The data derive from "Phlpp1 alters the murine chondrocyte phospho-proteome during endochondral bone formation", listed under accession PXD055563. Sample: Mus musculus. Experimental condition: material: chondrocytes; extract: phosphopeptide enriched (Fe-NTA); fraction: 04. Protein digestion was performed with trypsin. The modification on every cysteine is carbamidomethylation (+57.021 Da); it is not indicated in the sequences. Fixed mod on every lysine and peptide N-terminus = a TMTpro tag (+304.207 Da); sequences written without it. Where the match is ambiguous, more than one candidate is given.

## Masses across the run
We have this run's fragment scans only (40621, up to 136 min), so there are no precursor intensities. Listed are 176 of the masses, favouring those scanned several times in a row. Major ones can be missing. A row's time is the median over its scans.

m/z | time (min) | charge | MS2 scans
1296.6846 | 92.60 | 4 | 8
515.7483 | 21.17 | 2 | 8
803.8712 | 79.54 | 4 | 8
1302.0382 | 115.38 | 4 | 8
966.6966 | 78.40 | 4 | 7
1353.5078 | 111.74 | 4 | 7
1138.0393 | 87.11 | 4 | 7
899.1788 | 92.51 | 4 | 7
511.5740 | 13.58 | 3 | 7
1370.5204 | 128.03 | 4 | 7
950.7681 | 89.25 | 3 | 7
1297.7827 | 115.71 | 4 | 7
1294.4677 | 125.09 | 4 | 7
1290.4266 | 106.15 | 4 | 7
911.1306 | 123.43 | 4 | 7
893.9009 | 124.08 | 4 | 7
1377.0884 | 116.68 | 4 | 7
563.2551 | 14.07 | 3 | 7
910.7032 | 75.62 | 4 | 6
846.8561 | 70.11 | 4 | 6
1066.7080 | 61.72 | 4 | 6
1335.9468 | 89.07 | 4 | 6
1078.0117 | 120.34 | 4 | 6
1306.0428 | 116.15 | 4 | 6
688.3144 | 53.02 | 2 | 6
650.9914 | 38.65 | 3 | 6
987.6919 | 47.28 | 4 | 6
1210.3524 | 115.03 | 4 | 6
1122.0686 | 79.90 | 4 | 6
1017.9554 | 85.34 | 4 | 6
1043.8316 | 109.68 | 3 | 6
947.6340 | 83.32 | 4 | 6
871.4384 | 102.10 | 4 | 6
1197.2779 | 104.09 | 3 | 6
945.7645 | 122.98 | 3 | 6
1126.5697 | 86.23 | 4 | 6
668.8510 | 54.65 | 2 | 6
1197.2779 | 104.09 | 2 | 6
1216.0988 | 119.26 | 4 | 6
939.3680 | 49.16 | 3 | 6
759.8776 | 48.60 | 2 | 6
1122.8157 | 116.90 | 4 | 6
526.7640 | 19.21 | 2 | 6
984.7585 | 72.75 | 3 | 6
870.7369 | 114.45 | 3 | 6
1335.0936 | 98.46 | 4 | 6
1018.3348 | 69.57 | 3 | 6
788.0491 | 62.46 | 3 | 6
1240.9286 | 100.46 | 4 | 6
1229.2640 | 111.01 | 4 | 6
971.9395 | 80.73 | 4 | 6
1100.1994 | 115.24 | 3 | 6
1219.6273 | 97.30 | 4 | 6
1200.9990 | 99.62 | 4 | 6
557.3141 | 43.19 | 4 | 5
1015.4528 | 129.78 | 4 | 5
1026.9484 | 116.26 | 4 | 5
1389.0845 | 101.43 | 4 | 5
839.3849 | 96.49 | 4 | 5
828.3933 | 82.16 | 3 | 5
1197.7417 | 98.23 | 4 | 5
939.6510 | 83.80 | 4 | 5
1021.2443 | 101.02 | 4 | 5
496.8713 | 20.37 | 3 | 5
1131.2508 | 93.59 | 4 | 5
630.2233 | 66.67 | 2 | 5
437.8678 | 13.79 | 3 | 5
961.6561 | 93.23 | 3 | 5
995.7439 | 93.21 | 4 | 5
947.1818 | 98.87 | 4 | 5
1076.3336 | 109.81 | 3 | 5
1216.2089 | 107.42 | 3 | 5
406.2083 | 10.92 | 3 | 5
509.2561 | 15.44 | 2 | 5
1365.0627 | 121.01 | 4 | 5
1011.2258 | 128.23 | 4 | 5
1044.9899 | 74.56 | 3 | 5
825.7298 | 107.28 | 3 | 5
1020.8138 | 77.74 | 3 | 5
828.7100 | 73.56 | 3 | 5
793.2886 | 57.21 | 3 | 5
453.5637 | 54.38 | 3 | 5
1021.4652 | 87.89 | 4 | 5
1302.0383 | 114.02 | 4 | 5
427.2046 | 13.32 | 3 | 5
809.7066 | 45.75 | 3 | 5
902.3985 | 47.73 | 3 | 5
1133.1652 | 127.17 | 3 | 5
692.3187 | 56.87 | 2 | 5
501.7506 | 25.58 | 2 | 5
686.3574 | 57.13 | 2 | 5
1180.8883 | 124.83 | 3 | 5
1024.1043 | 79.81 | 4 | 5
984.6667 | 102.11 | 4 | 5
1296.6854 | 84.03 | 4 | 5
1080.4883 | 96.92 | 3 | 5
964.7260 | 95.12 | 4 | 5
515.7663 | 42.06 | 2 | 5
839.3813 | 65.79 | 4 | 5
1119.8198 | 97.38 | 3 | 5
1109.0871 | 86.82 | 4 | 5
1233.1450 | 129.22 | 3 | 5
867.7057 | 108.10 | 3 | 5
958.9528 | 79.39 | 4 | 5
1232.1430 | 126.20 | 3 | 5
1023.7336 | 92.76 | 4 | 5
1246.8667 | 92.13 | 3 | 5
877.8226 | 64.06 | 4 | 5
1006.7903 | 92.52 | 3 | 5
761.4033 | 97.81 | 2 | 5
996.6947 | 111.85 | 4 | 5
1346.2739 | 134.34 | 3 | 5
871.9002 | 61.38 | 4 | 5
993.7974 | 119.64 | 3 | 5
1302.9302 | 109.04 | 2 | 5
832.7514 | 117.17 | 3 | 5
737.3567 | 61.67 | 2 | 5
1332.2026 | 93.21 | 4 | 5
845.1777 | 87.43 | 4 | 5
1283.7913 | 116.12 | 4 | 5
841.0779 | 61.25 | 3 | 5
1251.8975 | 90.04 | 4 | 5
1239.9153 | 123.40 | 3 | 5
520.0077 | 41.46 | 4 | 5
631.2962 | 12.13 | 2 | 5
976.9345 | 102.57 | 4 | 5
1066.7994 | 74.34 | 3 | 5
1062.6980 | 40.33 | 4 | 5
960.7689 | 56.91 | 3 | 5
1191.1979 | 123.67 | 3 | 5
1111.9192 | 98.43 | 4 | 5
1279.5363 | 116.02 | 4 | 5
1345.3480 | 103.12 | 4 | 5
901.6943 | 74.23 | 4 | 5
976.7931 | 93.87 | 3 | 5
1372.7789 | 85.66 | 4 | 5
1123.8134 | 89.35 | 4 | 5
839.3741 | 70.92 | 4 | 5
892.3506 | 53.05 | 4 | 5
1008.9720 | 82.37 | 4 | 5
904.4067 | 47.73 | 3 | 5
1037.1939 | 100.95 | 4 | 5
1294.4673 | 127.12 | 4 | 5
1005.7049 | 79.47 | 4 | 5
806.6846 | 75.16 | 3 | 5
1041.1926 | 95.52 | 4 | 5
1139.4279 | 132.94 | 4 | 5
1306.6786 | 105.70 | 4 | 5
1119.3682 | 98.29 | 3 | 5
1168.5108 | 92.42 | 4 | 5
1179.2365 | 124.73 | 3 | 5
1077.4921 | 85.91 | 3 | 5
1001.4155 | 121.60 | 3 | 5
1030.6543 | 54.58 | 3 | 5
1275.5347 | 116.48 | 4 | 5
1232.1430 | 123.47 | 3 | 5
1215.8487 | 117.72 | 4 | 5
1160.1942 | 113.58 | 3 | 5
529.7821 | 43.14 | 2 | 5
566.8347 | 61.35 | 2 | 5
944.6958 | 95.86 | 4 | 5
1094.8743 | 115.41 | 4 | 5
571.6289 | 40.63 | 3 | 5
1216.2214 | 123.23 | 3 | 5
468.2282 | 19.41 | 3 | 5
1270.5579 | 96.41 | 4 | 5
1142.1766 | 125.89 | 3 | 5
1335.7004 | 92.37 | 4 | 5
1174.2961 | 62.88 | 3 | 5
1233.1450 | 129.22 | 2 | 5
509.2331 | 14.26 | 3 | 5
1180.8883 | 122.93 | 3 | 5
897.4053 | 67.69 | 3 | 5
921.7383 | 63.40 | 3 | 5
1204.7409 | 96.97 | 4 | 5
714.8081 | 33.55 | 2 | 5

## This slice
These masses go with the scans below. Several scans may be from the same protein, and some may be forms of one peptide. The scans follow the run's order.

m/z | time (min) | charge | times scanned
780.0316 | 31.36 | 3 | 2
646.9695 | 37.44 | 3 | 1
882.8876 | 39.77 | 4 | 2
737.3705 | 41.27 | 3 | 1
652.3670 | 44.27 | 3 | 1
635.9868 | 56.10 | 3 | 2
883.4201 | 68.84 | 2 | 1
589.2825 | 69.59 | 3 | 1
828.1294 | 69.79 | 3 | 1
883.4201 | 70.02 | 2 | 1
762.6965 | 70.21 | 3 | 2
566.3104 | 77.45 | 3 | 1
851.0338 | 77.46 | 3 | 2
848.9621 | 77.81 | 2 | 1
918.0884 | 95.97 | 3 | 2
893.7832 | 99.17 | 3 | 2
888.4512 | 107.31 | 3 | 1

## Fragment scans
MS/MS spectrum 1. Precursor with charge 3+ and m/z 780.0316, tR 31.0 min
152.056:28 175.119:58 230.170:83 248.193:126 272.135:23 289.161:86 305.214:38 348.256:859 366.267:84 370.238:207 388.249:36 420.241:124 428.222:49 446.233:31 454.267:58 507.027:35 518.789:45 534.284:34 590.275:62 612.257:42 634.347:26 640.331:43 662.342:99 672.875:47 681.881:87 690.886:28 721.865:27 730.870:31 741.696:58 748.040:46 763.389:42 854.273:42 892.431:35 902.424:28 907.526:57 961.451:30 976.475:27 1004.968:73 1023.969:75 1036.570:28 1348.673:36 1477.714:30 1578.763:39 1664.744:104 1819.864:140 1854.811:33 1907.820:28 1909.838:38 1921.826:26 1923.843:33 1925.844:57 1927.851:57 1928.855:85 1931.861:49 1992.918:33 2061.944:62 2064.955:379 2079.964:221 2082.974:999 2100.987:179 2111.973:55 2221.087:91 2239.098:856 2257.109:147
Putative peptide: DGGQTES(+79.97)NEEGKENR - 90%
From: Ubiquitin-associated protein 2-like (Ubap2l, Q80X50)
Annotated peaks: {"175.119": "y1", "289.161": "y2", "907.526": "y5", "454.267": "y5++", "1036.570": "y6", "518.789": "y6++", "640.331": "y8++", "420.241": "b1", "534.284": "b3", "662.342": "b4", "763.389": "b5", "892.431": "b6", "272.135": "y2-NH3", "1348.673": "y9-H3PO4", "1477.714": "y10-H3PO4", "1578.763": "y11-H3PO4", "961.451": "b7-H3PO4", "976.475": "b13-H3PO4++", "634.347": "a4", "305.214": "whole tag"}

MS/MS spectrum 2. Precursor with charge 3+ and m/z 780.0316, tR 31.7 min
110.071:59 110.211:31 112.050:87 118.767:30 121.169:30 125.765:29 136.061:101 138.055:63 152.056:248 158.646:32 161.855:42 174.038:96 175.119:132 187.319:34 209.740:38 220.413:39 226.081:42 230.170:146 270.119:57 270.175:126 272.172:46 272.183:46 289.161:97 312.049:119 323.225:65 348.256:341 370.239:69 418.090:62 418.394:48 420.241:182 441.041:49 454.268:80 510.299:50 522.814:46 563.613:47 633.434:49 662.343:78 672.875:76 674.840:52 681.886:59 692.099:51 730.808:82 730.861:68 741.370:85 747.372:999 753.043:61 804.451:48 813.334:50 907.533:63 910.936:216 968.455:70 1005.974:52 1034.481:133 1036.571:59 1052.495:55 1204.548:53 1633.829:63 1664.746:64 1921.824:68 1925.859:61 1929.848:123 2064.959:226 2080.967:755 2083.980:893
The same precursor as scan 1. Recurring here: that scan's b1, b4, y1, y2, y5, y5++ and y6.
Putative peptide: DGGQTES(+79.97)NEEGKENR - 90%; alternatively DGGQT(+79.97)ESNEEGKENR - 5%
The site of the modification is ambiguous.
From: Ubiquitin-associated protein 2-like (Ubap2l, Q80X50)
Annotated peaks for the leading candidate: {"175.119": "y1", "289.161": "y2", "907.533": "y5", "454.268": "y5++", "1036.571": "y6", "420.241": "b1", "662.343": "b4", "674.840": "y9-H3PO4++", "910.936": "y14-H3PO4++", "1204.548": "b9-H3PO4", "747.372": "precursor-H3PO4+++"}

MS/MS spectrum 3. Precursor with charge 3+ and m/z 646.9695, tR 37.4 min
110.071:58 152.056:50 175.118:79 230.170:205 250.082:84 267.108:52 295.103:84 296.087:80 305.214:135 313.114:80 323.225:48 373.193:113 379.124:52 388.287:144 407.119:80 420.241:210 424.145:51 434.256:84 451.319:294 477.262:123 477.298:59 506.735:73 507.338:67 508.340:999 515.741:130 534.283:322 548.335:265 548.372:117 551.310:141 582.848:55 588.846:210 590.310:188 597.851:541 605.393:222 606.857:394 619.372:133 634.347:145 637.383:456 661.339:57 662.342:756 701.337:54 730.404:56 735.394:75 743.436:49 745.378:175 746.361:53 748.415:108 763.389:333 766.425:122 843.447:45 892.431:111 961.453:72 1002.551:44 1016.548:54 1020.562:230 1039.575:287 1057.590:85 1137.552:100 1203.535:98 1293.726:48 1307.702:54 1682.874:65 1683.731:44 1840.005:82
Relative to scan 1, this peptide measures about 399.19 Da lighter. Shared peaks include scan 1's b1, b3, b4, b5 and b6. Moved by the same mass: that scan's y5 to 508.340 (y2 here), y6 to 637.383 (y3 here).
Putative peptide: DGGQTES(+79.97)NEEGK - 99%
From: Ubiquitin-associated protein 2-like (Ubap2l, Q80X50)
Annotated peaks: {"451.319": "y1", "508.340": "y2", "637.383": "y3", "766.425": "y4", "420.241": "b1", "477.262": "b2", "534.283": "b3", "662.342": "b4", "763.389": "b5", "892.431": "b6", "619.372": "y3-H2O", "748.415": "y4-H2O", "745.378": "b5-H2O", "746.361": "b5-NH3", "961.453": "b7-H3PO4", "634.347": "a4", "735.394": "a5", "305.214": "whole tag"}

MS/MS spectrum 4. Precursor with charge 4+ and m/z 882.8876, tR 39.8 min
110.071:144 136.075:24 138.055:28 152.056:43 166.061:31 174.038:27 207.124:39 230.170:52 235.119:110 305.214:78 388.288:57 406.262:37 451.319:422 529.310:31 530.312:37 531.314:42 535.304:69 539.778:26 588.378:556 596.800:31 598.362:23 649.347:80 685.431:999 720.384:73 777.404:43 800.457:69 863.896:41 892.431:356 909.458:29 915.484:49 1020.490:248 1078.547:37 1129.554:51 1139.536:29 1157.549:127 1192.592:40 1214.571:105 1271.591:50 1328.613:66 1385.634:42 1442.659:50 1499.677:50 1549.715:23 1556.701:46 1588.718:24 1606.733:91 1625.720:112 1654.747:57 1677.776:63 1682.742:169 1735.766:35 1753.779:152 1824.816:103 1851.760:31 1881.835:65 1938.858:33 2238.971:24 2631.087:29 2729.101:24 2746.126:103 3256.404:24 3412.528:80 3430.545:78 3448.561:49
Putative peptide: TENAGDQHGGGGGGGS(+79.97)GAAGGGGGENYDDPHK - 99%
From: Heterogeneous nuclear ribonucleoprotein L (Hnrnpl, Q8R081)
Annotated peaks: {"451.319": "y1", "588.378": "y2", "685.431": "y3", "800.457": "y4", "915.484": "y5", "1078.547": "y6", "539.778": "y6++", "1192.592": "y7", "596.800": "y7++", "1549.715": "y12", "1606.733": "y13", "1677.776": "y14", "406.262": "b1", "535.304": "b2", "649.347": "b3", "720.384": "b4", "777.404": "b5", "892.431": "b6", "1020.490": "b7", "1157.549": "b8", "1214.571": "b9", "1271.591": "b10", "1328.613": "b11", "1385.634": "b12", "1442.659": "b13", "1499.677": "b14", "1556.701": "b15", "1851.760": "b18", "1588.718": "y13-H2O", "1139.536": "b8-H2O", "1625.720": "b16-H3PO4", "1682.742": "b17-H3PO4", "1753.779": "b18-H3PO4", "1824.816": "b19-H3PO4", "1881.835": "b20-H3PO4", "1938.858": "b21-H3PO4", "2238.971": "b25-H3PO4", "2631.087": "b28-H3PO4", "2746.126": "b29-H3PO4", "1129.554": "a8", "207.124": "internal PH-CO", "235.119": "internal PH", "110.071": "imm(H)", "136.075": "imm(Y)", "305.214": "whole tag"}

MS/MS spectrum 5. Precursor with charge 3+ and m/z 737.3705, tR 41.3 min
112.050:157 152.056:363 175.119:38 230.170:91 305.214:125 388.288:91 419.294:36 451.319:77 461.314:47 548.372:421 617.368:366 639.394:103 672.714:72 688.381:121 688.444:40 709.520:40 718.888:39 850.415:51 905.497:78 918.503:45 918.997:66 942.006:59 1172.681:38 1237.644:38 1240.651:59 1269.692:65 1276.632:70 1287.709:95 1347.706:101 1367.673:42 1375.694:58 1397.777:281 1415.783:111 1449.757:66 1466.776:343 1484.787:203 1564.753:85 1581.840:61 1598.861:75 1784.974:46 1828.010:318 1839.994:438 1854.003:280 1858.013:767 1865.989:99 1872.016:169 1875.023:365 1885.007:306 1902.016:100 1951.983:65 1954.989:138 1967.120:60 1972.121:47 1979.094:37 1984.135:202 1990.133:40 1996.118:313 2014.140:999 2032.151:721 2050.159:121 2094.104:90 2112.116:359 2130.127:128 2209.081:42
Putative peptide: RSS(+79.97)PGNLRDQS(+79.97)PK - 75%; alternatively RS(+79.97)SPGNLRDQS(+79.97)PK - 15%
The site of the modification is ambiguous.
From: Phostensin (Ppp1r18, Q8BQ30)
Annotated peaks for the leading candidate: {"451.319": "y1", "548.372": "y2", "461.314": "b1", "1367.673": "b9", "617.368": "b3-H3PO4", "1269.692": "b9-H3PO4", "1397.777": "b10-H3PO4", "1564.753": "b11-H3PO4", "305.214": "whole tag"}

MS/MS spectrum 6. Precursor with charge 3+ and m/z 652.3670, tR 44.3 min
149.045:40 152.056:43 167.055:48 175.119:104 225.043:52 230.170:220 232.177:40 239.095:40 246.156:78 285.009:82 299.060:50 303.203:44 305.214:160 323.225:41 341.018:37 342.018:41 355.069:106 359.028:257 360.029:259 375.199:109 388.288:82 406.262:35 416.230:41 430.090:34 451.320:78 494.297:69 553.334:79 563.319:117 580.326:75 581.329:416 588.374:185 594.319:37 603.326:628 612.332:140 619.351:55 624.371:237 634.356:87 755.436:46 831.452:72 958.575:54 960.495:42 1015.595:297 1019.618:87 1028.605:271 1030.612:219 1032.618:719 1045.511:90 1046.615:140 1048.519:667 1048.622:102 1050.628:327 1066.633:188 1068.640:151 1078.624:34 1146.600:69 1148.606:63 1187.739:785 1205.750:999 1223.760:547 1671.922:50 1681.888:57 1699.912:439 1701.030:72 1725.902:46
Putative peptide: S(+79.97)LTGLIRNLSRNAR - 35%; alternatively SLT(+79.97)GLIRNLSRNAR - 20%; alternatively another sequence or form - 45%
The site of the modification is ambiguous.
From: Plakophilin-3 (Pkp3, Q9QY23), if the peptide is right
Annotated peaks for the leading candidate: {"175.119": "y1", "246.156": "y2", "603.326": "y5", "563.319": "b7++", "588.374": "b3-H3PO4", "305.214": "whole tag"}

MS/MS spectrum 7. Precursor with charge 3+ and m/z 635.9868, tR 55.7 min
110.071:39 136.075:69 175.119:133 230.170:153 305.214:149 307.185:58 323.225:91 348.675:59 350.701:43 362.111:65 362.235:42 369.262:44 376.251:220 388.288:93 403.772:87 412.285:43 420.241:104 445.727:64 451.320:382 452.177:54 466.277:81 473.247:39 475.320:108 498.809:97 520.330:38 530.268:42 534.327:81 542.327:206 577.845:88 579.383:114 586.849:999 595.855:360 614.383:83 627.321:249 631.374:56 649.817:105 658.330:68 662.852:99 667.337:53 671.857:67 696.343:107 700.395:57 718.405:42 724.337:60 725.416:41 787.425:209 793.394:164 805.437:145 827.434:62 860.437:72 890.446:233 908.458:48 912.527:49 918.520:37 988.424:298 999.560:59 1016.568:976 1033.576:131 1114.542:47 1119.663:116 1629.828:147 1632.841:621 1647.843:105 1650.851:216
Putative peptide: APSASSLPPS(+79.97)PGPNSR - 99%
From: BTB/POZ domain-containing protein 9 (Btbd9, Q8C726)
Annotated peaks: {"175.119": "y1", "473.247": "y4", "530.268": "y5", "627.321": "y6", "988.424": "y9", "376.251": "b1", "631.374": "b4", "718.405": "b5", "805.437": "b6", "918.520": "b7", "696.343": "y7-H3PO4", "348.675": "y7-H3PO4++", "793.394": "y8-H3PO4", "890.446": "y9-H3PO4", "445.727": "y9-H3PO4++", "542.327": "b3-H2O", "700.395": "b5-H2O", "787.425": "b6-H2O", "362.111": "internal PPS(+79.97)", "305.214": "whole tag"}

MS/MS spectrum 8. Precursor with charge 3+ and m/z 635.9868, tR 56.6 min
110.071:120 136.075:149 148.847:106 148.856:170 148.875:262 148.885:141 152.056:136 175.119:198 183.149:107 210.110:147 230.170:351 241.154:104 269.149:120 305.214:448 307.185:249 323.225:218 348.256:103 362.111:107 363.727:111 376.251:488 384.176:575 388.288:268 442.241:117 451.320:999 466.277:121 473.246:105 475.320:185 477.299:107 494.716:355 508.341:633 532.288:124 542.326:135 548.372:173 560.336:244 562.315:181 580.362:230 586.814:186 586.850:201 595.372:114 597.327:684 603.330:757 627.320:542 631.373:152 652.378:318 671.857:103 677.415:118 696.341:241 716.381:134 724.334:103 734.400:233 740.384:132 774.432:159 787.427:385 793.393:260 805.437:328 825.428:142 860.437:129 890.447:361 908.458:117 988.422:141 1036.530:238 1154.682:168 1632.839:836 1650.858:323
Same precursor as scan 7. The peaks in common include scan 7's b1, b4, b6, y1, y4, y6 and y9.
Putative peptide: APSASSLPPS(+79.97)PGPNSR - 99%
From: BTB/POZ domain-containing protein 9 (Btbd9, Q8C726)
Annotated peaks: {"175.119": "y1", "473.246": "y4", "627.320": "y6", "988.422": "y9", "494.716": "y9++", "376.251": "b1", "560.336": "b3", "631.373": "b4", "805.437": "b6", "696.341": "y7-H3PO4", "793.393": "y8-H3PO4", "890.447": "y9-H3PO4", "542.326": "b3-H2O", "787.427": "b6-H2O", "348.256": "a1", "603.330": "precursor-H3PO4+++", "362.111": "internal PPS(+79.97)", "305.214": "whole tag"}

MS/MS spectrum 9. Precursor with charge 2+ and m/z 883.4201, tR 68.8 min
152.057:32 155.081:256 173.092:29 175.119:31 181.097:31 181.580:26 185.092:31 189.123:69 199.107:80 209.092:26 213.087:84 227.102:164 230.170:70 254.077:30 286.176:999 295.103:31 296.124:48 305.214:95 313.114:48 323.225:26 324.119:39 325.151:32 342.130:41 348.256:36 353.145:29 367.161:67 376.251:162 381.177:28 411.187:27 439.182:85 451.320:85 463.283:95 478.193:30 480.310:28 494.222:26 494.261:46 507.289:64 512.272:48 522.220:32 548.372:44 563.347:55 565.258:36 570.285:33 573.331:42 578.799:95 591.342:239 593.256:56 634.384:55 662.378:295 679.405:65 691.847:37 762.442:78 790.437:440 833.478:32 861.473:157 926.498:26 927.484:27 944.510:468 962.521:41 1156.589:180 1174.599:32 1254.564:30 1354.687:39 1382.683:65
Putative peptide: ASQAQAT(+79.97)PDPEPGL - 99%
From: Golgi reassembly-stacking protein 1 (Gorasp1, Q91X51)
Annotated peaks: {"189.123": "y2", "286.176": "y3", "512.272": "y5", "376.251": "b1", "463.283": "b2", "591.342": "b3", "662.378": "b4", "790.437": "b5", "861.473": "b6", "1254.564": "b9", "494.261": "y5-H2O", "573.331": "b3-H2O", "944.510": "b7-H3PO4", "1156.589": "b9-H3PO4", "1382.683": "b11-H3PO4", "348.256": "a1", "563.347": "a3", "634.384": "a4", "762.442": "a5", "833.478": "a6", "155.081": "internal PG", "185.092": "internal PD-CO", "199.107": "internal PE-CO", "209.092": "internal PE-H2O", "213.087": "internal PD", "227.102": "internal PE", "324.119": "internal DPE-H2O", "342.130": "internal DPE", "381.177": "internal PEPG", "439.182": "internal PDPE", "593.256": "internal PDPEPG", "305.214": "whole tag"}

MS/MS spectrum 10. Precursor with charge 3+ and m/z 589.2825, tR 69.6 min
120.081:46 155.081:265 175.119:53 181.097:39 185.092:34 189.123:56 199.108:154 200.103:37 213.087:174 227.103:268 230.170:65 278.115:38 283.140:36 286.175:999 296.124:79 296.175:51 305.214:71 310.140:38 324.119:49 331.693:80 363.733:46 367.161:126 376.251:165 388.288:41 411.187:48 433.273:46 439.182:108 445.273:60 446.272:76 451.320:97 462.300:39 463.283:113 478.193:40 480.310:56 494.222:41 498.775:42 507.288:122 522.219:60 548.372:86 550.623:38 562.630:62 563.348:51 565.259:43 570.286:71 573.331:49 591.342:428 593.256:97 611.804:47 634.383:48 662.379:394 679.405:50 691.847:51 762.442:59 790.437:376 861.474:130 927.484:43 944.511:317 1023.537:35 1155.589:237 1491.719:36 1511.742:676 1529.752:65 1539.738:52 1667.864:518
The same neutral mass as scan 9, in a different charge state. Recurring here: that scan's b1, b2, b3, b4, b5, b6, y2 and y3.
Putative peptide: ASQAQAT(+79.97)PDPEPGL - 99%
From: Golgi reassembly-stacking protein 1 (Gorasp1, Q91X51)
Annotated peaks: {"189.123": "y2", "286.175": "y3", "376.251": "b1", "463.283": "b2", "591.342": "b3", "662.379": "b4", "790.437": "b5", "861.474": "b6", "445.273": "b2-H2O", "573.331": "b3-H2O", "944.511": "b7-H3PO4", "563.348": "a3", "634.383": "a4", "762.442": "a5", "310.140": "internal PDP", "439.182": "internal PDPE", "593.256": "internal PDPEPG", "305.214": "whole tag"}

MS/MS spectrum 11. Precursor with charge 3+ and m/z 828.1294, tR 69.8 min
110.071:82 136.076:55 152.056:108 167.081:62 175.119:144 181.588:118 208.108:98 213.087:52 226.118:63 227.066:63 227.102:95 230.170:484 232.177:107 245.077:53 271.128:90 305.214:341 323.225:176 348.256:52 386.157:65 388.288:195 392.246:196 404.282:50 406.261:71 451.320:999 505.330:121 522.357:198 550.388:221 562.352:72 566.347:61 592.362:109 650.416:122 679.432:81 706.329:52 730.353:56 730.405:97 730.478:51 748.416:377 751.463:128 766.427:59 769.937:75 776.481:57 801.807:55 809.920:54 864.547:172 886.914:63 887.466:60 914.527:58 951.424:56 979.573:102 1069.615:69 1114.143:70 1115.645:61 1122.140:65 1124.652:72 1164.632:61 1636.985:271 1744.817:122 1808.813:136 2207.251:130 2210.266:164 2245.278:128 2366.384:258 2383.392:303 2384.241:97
Putative peptide: SISSS(+79.97)PQKDLTQAK - 85%; alternatively SISS(+79.97)SPQKDLTQAK - 15%
The site of the modification is ambiguous.
From: Ubiquitin-associated protein 2-like (Ubap2l, Q80X50)
Annotated peaks for the leading candidate: {"451.320": "y1", "522.357": "y2", "650.416": "y3", "751.463": "y4", "864.547": "y5", "979.573": "y6", "1636.985": "y9", "392.246": "b1", "505.330": "b2", "592.362": "b3", "809.920": "b9++", "748.416": "b5-H3PO4", "305.214": "whole tag"}

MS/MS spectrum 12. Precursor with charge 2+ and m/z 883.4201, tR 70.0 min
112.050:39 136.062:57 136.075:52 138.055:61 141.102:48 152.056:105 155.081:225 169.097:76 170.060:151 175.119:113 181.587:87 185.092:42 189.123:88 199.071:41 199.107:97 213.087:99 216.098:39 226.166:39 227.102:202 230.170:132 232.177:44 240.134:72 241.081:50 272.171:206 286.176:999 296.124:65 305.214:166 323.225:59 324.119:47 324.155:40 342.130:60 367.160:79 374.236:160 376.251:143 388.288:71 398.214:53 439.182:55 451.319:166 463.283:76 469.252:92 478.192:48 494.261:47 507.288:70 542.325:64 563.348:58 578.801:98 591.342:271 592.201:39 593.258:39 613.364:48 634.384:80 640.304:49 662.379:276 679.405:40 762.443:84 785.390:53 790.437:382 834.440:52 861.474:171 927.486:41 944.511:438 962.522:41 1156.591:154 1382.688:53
Same precursor as scan 9. Recurring here: that scan's b1, b2, b3, b4, b5, b6, y2 and y3.
Putative peptide: ASQAQAT(+79.97)PDPEPGL - 99%
From: Golgi reassembly-stacking protein 1 (Gorasp1, Q91X51)
Annotated peaks: {"189.123": "y2", "286.176": "y3", "376.251": "b1", "463.283": "b2", "591.342": "b3", "662.379": "b4", "790.437": "b5", "861.474": "b6", "494.261": "y5-H2O", "944.511": "b7-H3PO4", "1156.591": "b9-H3PO4", "1382.688": "b11-H3PO4", "563.348": "a3", "634.384": "a4", "762.443": "a5", "155.081": "internal PG", "185.092": "internal PD-CO", "199.107": "internal PE-CO", "213.087": "internal PD", "216.098": "internal SQ", "227.102": "internal PE", "324.119": "internal DPE-H2O", "324.155": "internal PEP", "342.130": "internal DPE", "439.182": "internal PDPE", "593.258": "internal PDPEPG", "305.214": "whole tag"}

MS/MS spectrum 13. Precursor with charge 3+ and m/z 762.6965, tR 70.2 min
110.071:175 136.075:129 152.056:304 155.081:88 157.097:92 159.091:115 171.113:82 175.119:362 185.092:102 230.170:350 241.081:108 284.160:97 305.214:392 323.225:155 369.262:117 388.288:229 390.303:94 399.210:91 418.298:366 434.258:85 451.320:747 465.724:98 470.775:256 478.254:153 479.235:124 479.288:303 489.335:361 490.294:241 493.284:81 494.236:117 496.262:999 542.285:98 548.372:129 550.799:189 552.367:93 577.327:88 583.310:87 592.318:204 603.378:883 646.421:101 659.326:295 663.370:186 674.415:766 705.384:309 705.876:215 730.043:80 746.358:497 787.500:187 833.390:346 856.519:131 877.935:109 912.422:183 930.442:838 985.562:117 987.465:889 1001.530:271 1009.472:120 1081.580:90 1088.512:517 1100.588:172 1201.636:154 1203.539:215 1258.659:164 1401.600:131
Putative peptide: LANALS(+79.97)EDTGPSSYPSHR - 99%
From: Chemerin-like receptor 1 (Cmklr1, P97468)
Annotated peaks: {"175.119": "y1", "399.210": "y3", "496.262": "y4", "659.326": "y5", "746.358": "y6", "833.390": "y7", "930.442": "y8", "465.724": "y8++", "987.465": "y9", "494.236": "y9++", "1088.512": "y10", "1203.539": "y11", "418.298": "b1", "489.335": "b2", "603.378": "b3", "674.415": "b4", "787.500": "b5", "478.254": "y4-H2O", "479.235": "y4-NH3", "1401.600": "y13-H3PO4", "856.519": "b6-H3PO4", "985.562": "b7-H3PO4", "1100.588": "b8-H3PO4", "1201.636": "b9-H3PO4", "1258.659": "b10-H3PO4", "390.303": "a1", "646.421": "a4", "730.043": "precursor-H3PO4+++", "155.081": "internal GP", "157.097": "internal PS-CO", "185.092": "internal PS", "110.071": "imm(H)", "136.075": "imm(Y)", "305.214": "whole tag"}

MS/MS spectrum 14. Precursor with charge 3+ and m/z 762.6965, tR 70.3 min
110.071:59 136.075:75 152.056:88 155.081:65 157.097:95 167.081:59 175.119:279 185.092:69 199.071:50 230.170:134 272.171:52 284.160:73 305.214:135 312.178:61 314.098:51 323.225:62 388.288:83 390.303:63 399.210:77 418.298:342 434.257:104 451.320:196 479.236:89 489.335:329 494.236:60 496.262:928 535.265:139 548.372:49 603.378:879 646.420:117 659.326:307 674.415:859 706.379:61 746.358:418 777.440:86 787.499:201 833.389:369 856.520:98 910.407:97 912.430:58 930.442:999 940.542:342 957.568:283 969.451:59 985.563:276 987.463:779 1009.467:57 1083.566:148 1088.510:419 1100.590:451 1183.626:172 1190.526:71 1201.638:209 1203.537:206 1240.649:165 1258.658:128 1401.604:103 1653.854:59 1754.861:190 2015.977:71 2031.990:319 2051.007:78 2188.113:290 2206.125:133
The same precursor as scan 13 and at about the same time. Recurring here: that scan's y5, y6, y7, y8, y9, y9++, y10 and y11.
Putative peptide: LANALS(+79.97)EDTGPSSYPSHR - 99%
From: Chemerin-like receptor 1 (Cmklr1, P97468)
Annotated peaks: {"175.119": "y1", "312.178": "y2", "399.210": "y3", "496.262": "y4", "659.326": "y5", "746.358": "y6", "833.389": "y7", "930.442": "y8", "987.463": "y9", "494.236": "y9++", "1088.510": "y10", "1203.537": "y11", "418.298": "b1", "489.335": "b2", "603.378": "b3", "674.415": "b4", "787.499": "b5", "479.236": "y4-NH3", "912.430": "y8-H2O", "969.451": "y9-H2O", "1401.604": "y13-H3PO4", "856.520": "b6-H3PO4", "985.563": "b7-H3PO4", "1100.590": "b8-H3PO4", "1201.638": "b9-H3PO4", "1258.658": "b10-H3PO4", "390.303": "a1", "646.420": "a4", "155.081": "internal GP", "157.097": "internal PS-CO", "167.081": "internal PS-H2O", "185.092": "internal PS", "110.071": "imm(H)", "136.075": "imm(Y)", "305.214": "whole tag"}

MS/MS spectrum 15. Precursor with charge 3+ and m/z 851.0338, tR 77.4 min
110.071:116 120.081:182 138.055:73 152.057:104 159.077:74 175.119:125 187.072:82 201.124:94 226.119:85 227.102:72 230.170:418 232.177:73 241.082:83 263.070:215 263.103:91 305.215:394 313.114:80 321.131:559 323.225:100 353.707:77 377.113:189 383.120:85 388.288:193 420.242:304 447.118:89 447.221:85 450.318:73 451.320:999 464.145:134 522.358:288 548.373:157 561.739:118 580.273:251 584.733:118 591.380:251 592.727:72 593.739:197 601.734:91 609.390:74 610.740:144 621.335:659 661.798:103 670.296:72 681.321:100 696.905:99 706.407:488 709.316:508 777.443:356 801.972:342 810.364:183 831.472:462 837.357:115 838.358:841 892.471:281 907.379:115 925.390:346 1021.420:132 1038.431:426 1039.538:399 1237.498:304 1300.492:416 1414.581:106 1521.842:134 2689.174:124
Putative peptide: DCEESNM(+15.99)DIFDADS(+79.97)AK - 99%
From: Nuclear factor of activated T-cells 5 (Nfat5, Q9WV30)
Annotated peaks: {"451.320": "y1", "522.358": "y2", "420.242": "b1", "580.273": "b2", "709.316": "b3", "838.358": "b4", "925.390": "b5", "1414.581": "b9", "591.380": "y3-H3PO4", "706.407": "y4-H3PO4", "353.707": "y4-H3PO4++", "777.443": "y5-H3PO4", "892.471": "y6-H3PO4", "1039.538": "y7-H3PO4", "907.379": "b5-H2O", "1021.420": "b6-H2O", "1237.498": "b8-CH4SO", "681.321": "a3", "810.364": "a4", "159.077": "internal DA-CO", "187.072": "internal DA", "263.070": "internal M(+15.99)D", "263.103": "internal FD", "377.113": "internal NM(+15.99)D", "464.145": "internal SNM(+15.99)D", "120.081": "imm(F)", "305.215": "whole tag"}

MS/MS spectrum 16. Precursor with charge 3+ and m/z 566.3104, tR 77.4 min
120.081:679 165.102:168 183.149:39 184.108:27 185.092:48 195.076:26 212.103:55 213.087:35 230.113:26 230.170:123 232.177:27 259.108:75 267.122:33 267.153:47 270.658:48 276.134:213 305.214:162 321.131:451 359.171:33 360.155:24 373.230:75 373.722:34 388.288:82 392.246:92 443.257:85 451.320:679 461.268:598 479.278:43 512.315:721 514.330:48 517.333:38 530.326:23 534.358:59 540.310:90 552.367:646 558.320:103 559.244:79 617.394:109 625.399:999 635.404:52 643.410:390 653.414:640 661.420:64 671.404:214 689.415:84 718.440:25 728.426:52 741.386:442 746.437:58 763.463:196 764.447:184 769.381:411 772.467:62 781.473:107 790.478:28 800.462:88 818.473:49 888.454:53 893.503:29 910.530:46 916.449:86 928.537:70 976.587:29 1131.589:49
Putative peptide: SS(+79.97)PIFQTTK - 99%
From: Nuclear factor of activated T-cells 5 (Nfat5, Q9WV30)
Annotated peaks: {"451.320": "y1", "552.367": "y2", "653.414": "y3", "781.473": "y4", "928.537": "y5", "392.246": "b1", "559.244": "b2", "769.381": "b4", "916.449": "b5", "534.358": "y2-H2O", "635.404": "y3-H2O", "763.463": "y4-H2O", "764.447": "y4-NH3", "910.530": "y5-H2O", "512.315": "y6-H2O++", "461.268": "b2-H3PO4", "558.320": "b3-H3PO4", "671.404": "b4-H3PO4", "818.473": "b5-H3PO4", "741.386": "a4", "888.454": "a5", "212.103": "internal QT-H2O", "230.113": "internal QT", "276.134": "internal FQ", "120.081": "imm(F)", "305.214": "whole tag"}

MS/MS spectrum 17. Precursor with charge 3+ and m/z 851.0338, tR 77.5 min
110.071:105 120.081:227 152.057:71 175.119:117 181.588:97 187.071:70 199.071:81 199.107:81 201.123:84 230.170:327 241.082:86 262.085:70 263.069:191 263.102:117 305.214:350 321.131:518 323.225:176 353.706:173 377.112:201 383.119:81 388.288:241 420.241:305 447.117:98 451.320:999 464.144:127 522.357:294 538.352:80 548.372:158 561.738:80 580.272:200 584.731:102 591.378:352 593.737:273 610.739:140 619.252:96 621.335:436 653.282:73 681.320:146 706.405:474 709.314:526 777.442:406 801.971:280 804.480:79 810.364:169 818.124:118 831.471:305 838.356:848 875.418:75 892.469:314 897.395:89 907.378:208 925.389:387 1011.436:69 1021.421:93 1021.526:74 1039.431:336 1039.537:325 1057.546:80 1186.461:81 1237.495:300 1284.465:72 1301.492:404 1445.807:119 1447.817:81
Same precursor as scan 15 and at about the same time. Recurring here: scan 15's b1, b2, b3, b4, b5, y1 and y2.
Putative peptide: DCEESNM(+15.99)DIFDADS(+79.97)AK - 99%
From: Nuclear factor of activated T-cells 5 (Nfat5, Q9WV30)
Annotated peaks: {"451.320": "y1", "522.357": "y2", "875.418": "y5", "420.241": "b1", "580.272": "b2", "709.314": "b3", "838.356": "b4", "925.389": "b5", "1039.431": "b6", "1186.461": "b7", "1301.492": "b8", "591.378": "y3-H3PO4", "706.405": "y4-H3PO4", "353.706": "y4-H3PO4++", "777.442": "y5-H3PO4", "892.469": "y6-H3PO4", "1039.537": "y7-H3PO4", "907.378": "b5-H2O", "1021.421": "b6-H2O", "1237.495": "b8-CH4SO", "1284.465": "b8-NH3", "681.320": "a3", "810.364": "a4", "897.395": "a5", "1011.436": "a6", "187.071": "internal DA", "262.085": "internal NM(+15.99)", "263.069": "internal M(+15.99)D", "263.102": "internal FD", "377.112": "internal NM(+15.99)D", "464.144": "internal SNM(+15.99)D", "120.081": "imm(F)", "305.214": "whole tag"}

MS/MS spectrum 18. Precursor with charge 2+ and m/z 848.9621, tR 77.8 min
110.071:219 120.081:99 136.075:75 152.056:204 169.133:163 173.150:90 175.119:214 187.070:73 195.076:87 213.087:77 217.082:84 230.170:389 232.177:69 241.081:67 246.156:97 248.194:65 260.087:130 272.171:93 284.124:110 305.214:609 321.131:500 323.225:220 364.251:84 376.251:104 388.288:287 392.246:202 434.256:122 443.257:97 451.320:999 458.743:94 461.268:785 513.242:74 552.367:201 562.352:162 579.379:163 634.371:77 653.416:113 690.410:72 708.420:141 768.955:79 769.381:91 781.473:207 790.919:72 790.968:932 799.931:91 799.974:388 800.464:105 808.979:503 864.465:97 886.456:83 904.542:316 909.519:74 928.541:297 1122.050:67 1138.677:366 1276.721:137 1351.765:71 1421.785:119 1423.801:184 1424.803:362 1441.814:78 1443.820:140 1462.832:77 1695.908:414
The same neutral mass as scan 16, at another charge and at about the same time. The peaks in common include that scan's b1, b4, y1, y2, y3, y4 and y5.
Putative peptide: SS(+79.97)PIFQTTK - 99%
From: Nuclear factor of activated T-cells 5 (Nfat5, Q9WV30)
Annotated peaks: {"451.320": "y1", "552.367": "y2", "653.416": "y3", "781.473": "y4", "928.541": "y5", "1138.677": "y7", "392.246": "b1", "769.381": "b4", "461.268": "b2-H3PO4", "364.251": "a1", "799.974": "precursor-H3PO4++", "120.081": "imm(F)", "305.214": "whole tag"}

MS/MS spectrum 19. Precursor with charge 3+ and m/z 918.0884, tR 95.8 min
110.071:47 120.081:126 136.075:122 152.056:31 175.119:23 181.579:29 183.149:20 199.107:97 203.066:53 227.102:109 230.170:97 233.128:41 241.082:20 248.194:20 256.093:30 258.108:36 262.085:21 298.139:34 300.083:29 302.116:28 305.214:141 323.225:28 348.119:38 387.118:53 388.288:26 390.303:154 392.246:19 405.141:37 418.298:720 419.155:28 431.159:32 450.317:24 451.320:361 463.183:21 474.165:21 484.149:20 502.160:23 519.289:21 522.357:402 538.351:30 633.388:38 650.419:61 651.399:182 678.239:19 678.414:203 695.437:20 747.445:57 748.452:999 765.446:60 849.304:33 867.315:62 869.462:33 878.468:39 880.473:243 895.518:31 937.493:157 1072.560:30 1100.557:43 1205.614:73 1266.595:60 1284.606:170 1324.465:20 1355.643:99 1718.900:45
Putative peptide: LPYSDGYS(+79.97)DASDDSFPEAK - 90%; alternatively LPYSDGYSDAS(+79.97)DDSFPEAK - 5%
The site of the modification is ambiguous.
From: CTP synthase 2 (Ctps2, P70303)
Annotated peaks for the leading candidate: {"451.320": "y1", "522.357": "y2", "651.399": "y3", "748.452": "y4", "895.518": "y5", "418.298": "b1", "678.414": "b3", "765.446": "b4", "880.473": "b5", "937.493": "b6", "1100.557": "b7", "633.388": "y3-H2O", "1284.606": "b9-H3PO4", "1355.643": "b10-H3PO4", "390.303": "a1", "650.419": "a3", "1072.560": "a7", "199.107": "internal PE-CO", "203.066": "internal SD", "227.102": "internal PE", "298.139": "internal PEA", "463.183": "internal PYSD", "120.081": "imm(F)", "136.075": "imm(Y)", "305.214": "whole tag"}

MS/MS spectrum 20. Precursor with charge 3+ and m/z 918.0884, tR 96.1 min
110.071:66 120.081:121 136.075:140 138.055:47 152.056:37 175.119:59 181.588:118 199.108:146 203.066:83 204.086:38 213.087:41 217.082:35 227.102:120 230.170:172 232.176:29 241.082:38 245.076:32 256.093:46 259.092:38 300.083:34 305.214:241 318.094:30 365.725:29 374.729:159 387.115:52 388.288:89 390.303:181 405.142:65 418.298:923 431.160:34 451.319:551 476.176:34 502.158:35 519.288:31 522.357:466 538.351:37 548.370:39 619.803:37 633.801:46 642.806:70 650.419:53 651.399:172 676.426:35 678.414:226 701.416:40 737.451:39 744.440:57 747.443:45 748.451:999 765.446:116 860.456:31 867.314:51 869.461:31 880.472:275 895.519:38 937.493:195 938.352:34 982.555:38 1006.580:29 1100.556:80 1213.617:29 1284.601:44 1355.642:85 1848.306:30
The same precursor as scan 19 and at about the same time. The peaks in common include scan 19's b5, b6, b7, y1, y2, y3, y4 and y5.
Putative peptide: LPYSDGYS(+79.97)DASDDSFPEAK - 98%
From: CTP synthase 2 (Ctps2, P70303)
Annotated peaks: {"451.319": "y1", "522.357": "y2", "651.399": "y3", "748.451": "y4", "374.729": "y4++", "895.519": "y5", "982.555": "y6", "418.298": "b1", "678.414": "b3", "765.446": "b4", "880.472": "b5", "937.493": "b6", "1100.556": "b7", "365.725": "y4-H2O++", "747.443": "b4-H2O", "1284.601": "b9-H3PO4", "1355.642": "b10-H3PO4", "390.303": "a1", "650.419": "a3", "737.451": "a4", "199.108": "internal PE-CO", "203.066": "internal SD", "227.102": "internal PE", "300.083": "internal SDD-H2O", "318.094": "internal SDD", "120.081": "imm(F)", "136.075": "imm(Y)", "305.214": "whole tag"}

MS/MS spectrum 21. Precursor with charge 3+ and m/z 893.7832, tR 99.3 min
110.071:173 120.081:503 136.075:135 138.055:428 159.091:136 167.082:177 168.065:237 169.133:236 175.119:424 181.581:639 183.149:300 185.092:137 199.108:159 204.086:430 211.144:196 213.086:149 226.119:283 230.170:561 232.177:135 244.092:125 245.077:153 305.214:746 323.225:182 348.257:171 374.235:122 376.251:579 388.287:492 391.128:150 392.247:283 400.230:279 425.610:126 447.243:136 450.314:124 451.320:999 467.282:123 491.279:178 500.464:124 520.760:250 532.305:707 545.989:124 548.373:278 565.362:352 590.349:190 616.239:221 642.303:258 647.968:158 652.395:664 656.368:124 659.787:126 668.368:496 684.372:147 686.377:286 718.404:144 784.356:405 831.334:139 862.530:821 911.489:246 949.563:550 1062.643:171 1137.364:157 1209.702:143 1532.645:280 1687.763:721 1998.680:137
Putative peptide: ASS(+79.97)PGPQM(+15.99)QDAFLSPLSNK - 90%; alternatively AS(+79.97)SPGPQM(+15.99)QDAFLSPLSNK - 10%
The site of the modification is ambiguous.
From: Guanine nucleotide exchange factor subunit RIC1 (Ric1, Q69ZJ7)
Annotated peaks for the leading candidate: {"451.320": "y1", "565.362": "y2", "652.395": "y3", "862.530": "y5", "949.563": "y6", "1062.643": "y7", "376.251": "b1", "784.356": "b5", "374.235": "y4-H2O++", "532.305": "b3-H3PO4", "686.377": "b5-H3PO4", "911.489": "b7-H3PO4", "348.257": "a1", "391.128": "internal M(+15.99)QD", "616.239": "internal PQM(+15.99)QD", "120.081": "imm(F)", "305.214": "whole tag"}

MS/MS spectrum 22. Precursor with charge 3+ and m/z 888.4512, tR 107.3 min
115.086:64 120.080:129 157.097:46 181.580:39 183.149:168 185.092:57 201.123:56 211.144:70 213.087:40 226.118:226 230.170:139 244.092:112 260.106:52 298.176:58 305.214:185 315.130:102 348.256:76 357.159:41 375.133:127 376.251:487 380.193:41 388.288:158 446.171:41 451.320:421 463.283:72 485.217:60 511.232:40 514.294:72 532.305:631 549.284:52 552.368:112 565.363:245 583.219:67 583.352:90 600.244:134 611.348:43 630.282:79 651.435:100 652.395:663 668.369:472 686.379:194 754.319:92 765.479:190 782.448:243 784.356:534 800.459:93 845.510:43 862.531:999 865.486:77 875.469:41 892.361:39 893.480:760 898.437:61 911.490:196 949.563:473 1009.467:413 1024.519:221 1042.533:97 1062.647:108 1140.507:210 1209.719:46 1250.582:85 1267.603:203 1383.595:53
Against scan 21, this peptide measures about 16.00 Da lighter. Shared peaks include that scan's b1, b5, y1, y2, y3, y5, y6 and y7.
Putative peptide: ASS(+79.97)PGPQMQDAFLSPLSNK - 98%
From: Guanine nucleotide exchange factor subunit RIC1 (Ric1, Q69ZJ7)
Annotated peaks: {"451.320": "y1", "565.363": "y2", "652.395": "y3", "765.479": "y4", "862.531": "y5", "949.563": "y6", "1062.647": "y7", "1209.719": "y8", "376.251": "b1", "463.283": "b2", "630.282": "b3", "784.356": "b5", "1009.467": "b7", "1140.507": "b8", "1383.595": "b10", "845.510": "y5-NH3", "532.305": "b3-H3PO4", "686.379": "b5-H3PO4", "911.490": "b7-H3PO4", "1042.533": "b8-H3PO4", "348.256": "a1", "157.097": "internal SP-CO", "183.149": "internal PL-CO", "185.092": "internal SP", "201.123": "internal LS", "211.144": "internal PL", "226.118": "internal PQ", "244.092": "internal QD", "260.106": "internal QM", "298.176": "internal LSP", "315.130": "internal QDA", "357.159": "internal PQM", "375.133": "internal MQD", "380.193": "internal PGPQ", "446.171": "internal MQDA", "485.217": "internal PQMQ", "511.232": "internal PGPQM", "600.244": "internal PQMQD", "120.080": "imm(F)", "305.214": "whole tag"}

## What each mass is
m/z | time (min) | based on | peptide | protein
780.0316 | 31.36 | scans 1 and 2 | DGGQTES(+79.97)NEEGKENR (site uncertain) | Ubap2l
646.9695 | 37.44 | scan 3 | DGGQTES(+79.97)NEEGK | Ubap2l
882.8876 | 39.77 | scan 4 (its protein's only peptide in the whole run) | TENAGDQHGGGGGGGS(+79.97)GAAGGGGGENYDDPHK | Hnrnpl (rests on one peptide)
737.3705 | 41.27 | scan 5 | RSS(+79.97)PGNLRDQS(+79.97)PK (site uncertain) | Ppp1r18
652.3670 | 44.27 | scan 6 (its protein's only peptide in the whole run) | S(+79.97)LTGLIRNLSRNAR (only a guess) | Pkp3, if the peptide is right (rests on one peptide)
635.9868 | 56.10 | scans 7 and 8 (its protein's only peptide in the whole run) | APSASSLPPS(+79.97)PGPNSR | Btbd9 (rests on one peptide)
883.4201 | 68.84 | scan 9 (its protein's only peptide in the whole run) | ASQAQAT(+79.97)PDPEPGL | Gorasp1 (rests on one peptide)
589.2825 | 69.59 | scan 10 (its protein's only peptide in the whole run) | ASQAQAT(+79.97)PDPEPGL | Gorasp1 (rests on one peptide)
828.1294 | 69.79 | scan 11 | SISSS(+79.97)PQKDLTQAK (site uncertain) | Ubap2l
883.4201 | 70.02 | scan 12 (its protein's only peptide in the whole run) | ASQAQAT(+79.97)PDPEPGL | Gorasp1 (rests on one peptide)
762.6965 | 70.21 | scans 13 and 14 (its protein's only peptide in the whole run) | LANALS(+79.97)EDTGPSSYPSHR | Cmklr1 (rests on one peptide)
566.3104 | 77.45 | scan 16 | SS(+79.97)PIFQTTK | Nfat5
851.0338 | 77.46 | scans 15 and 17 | DCEESNM(+15.99)DIFDADS(+79.97)AK | Nfat5
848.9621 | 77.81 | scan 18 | SS(+79.97)PIFQTTK | Nfat5
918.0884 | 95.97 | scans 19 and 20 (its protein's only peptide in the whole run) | LPYSDGYS(+79.97)DASDDSFPEAK | Ctps2 (rests on one peptide)
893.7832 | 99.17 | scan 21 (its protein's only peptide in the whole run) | ASS(+79.97)PGPQM(+15.99)QDAFLSPLSNK (site uncertain) | Ric1 (rests on one peptide)
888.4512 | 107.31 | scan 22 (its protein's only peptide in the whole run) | ASS(+79.97)PGPQMQDAFLSPLSNK | Ric1 (rests on one peptide)

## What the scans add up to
- Scans 1, 2, 3 and 11: 3 peptides of Ubiquitin-associated protein 2-like (Ubap2l, Q80X50). These scans cover residues 110-124 and 625-638 of its 1107 residues.
- Scans 15, 16, 17 and 18: 2 peptides of Nuclear factor of activated T-cells 5 (Nfat5, Q9WV30). These scans cover residues 216-231 and 617-625 of its 1534 residues.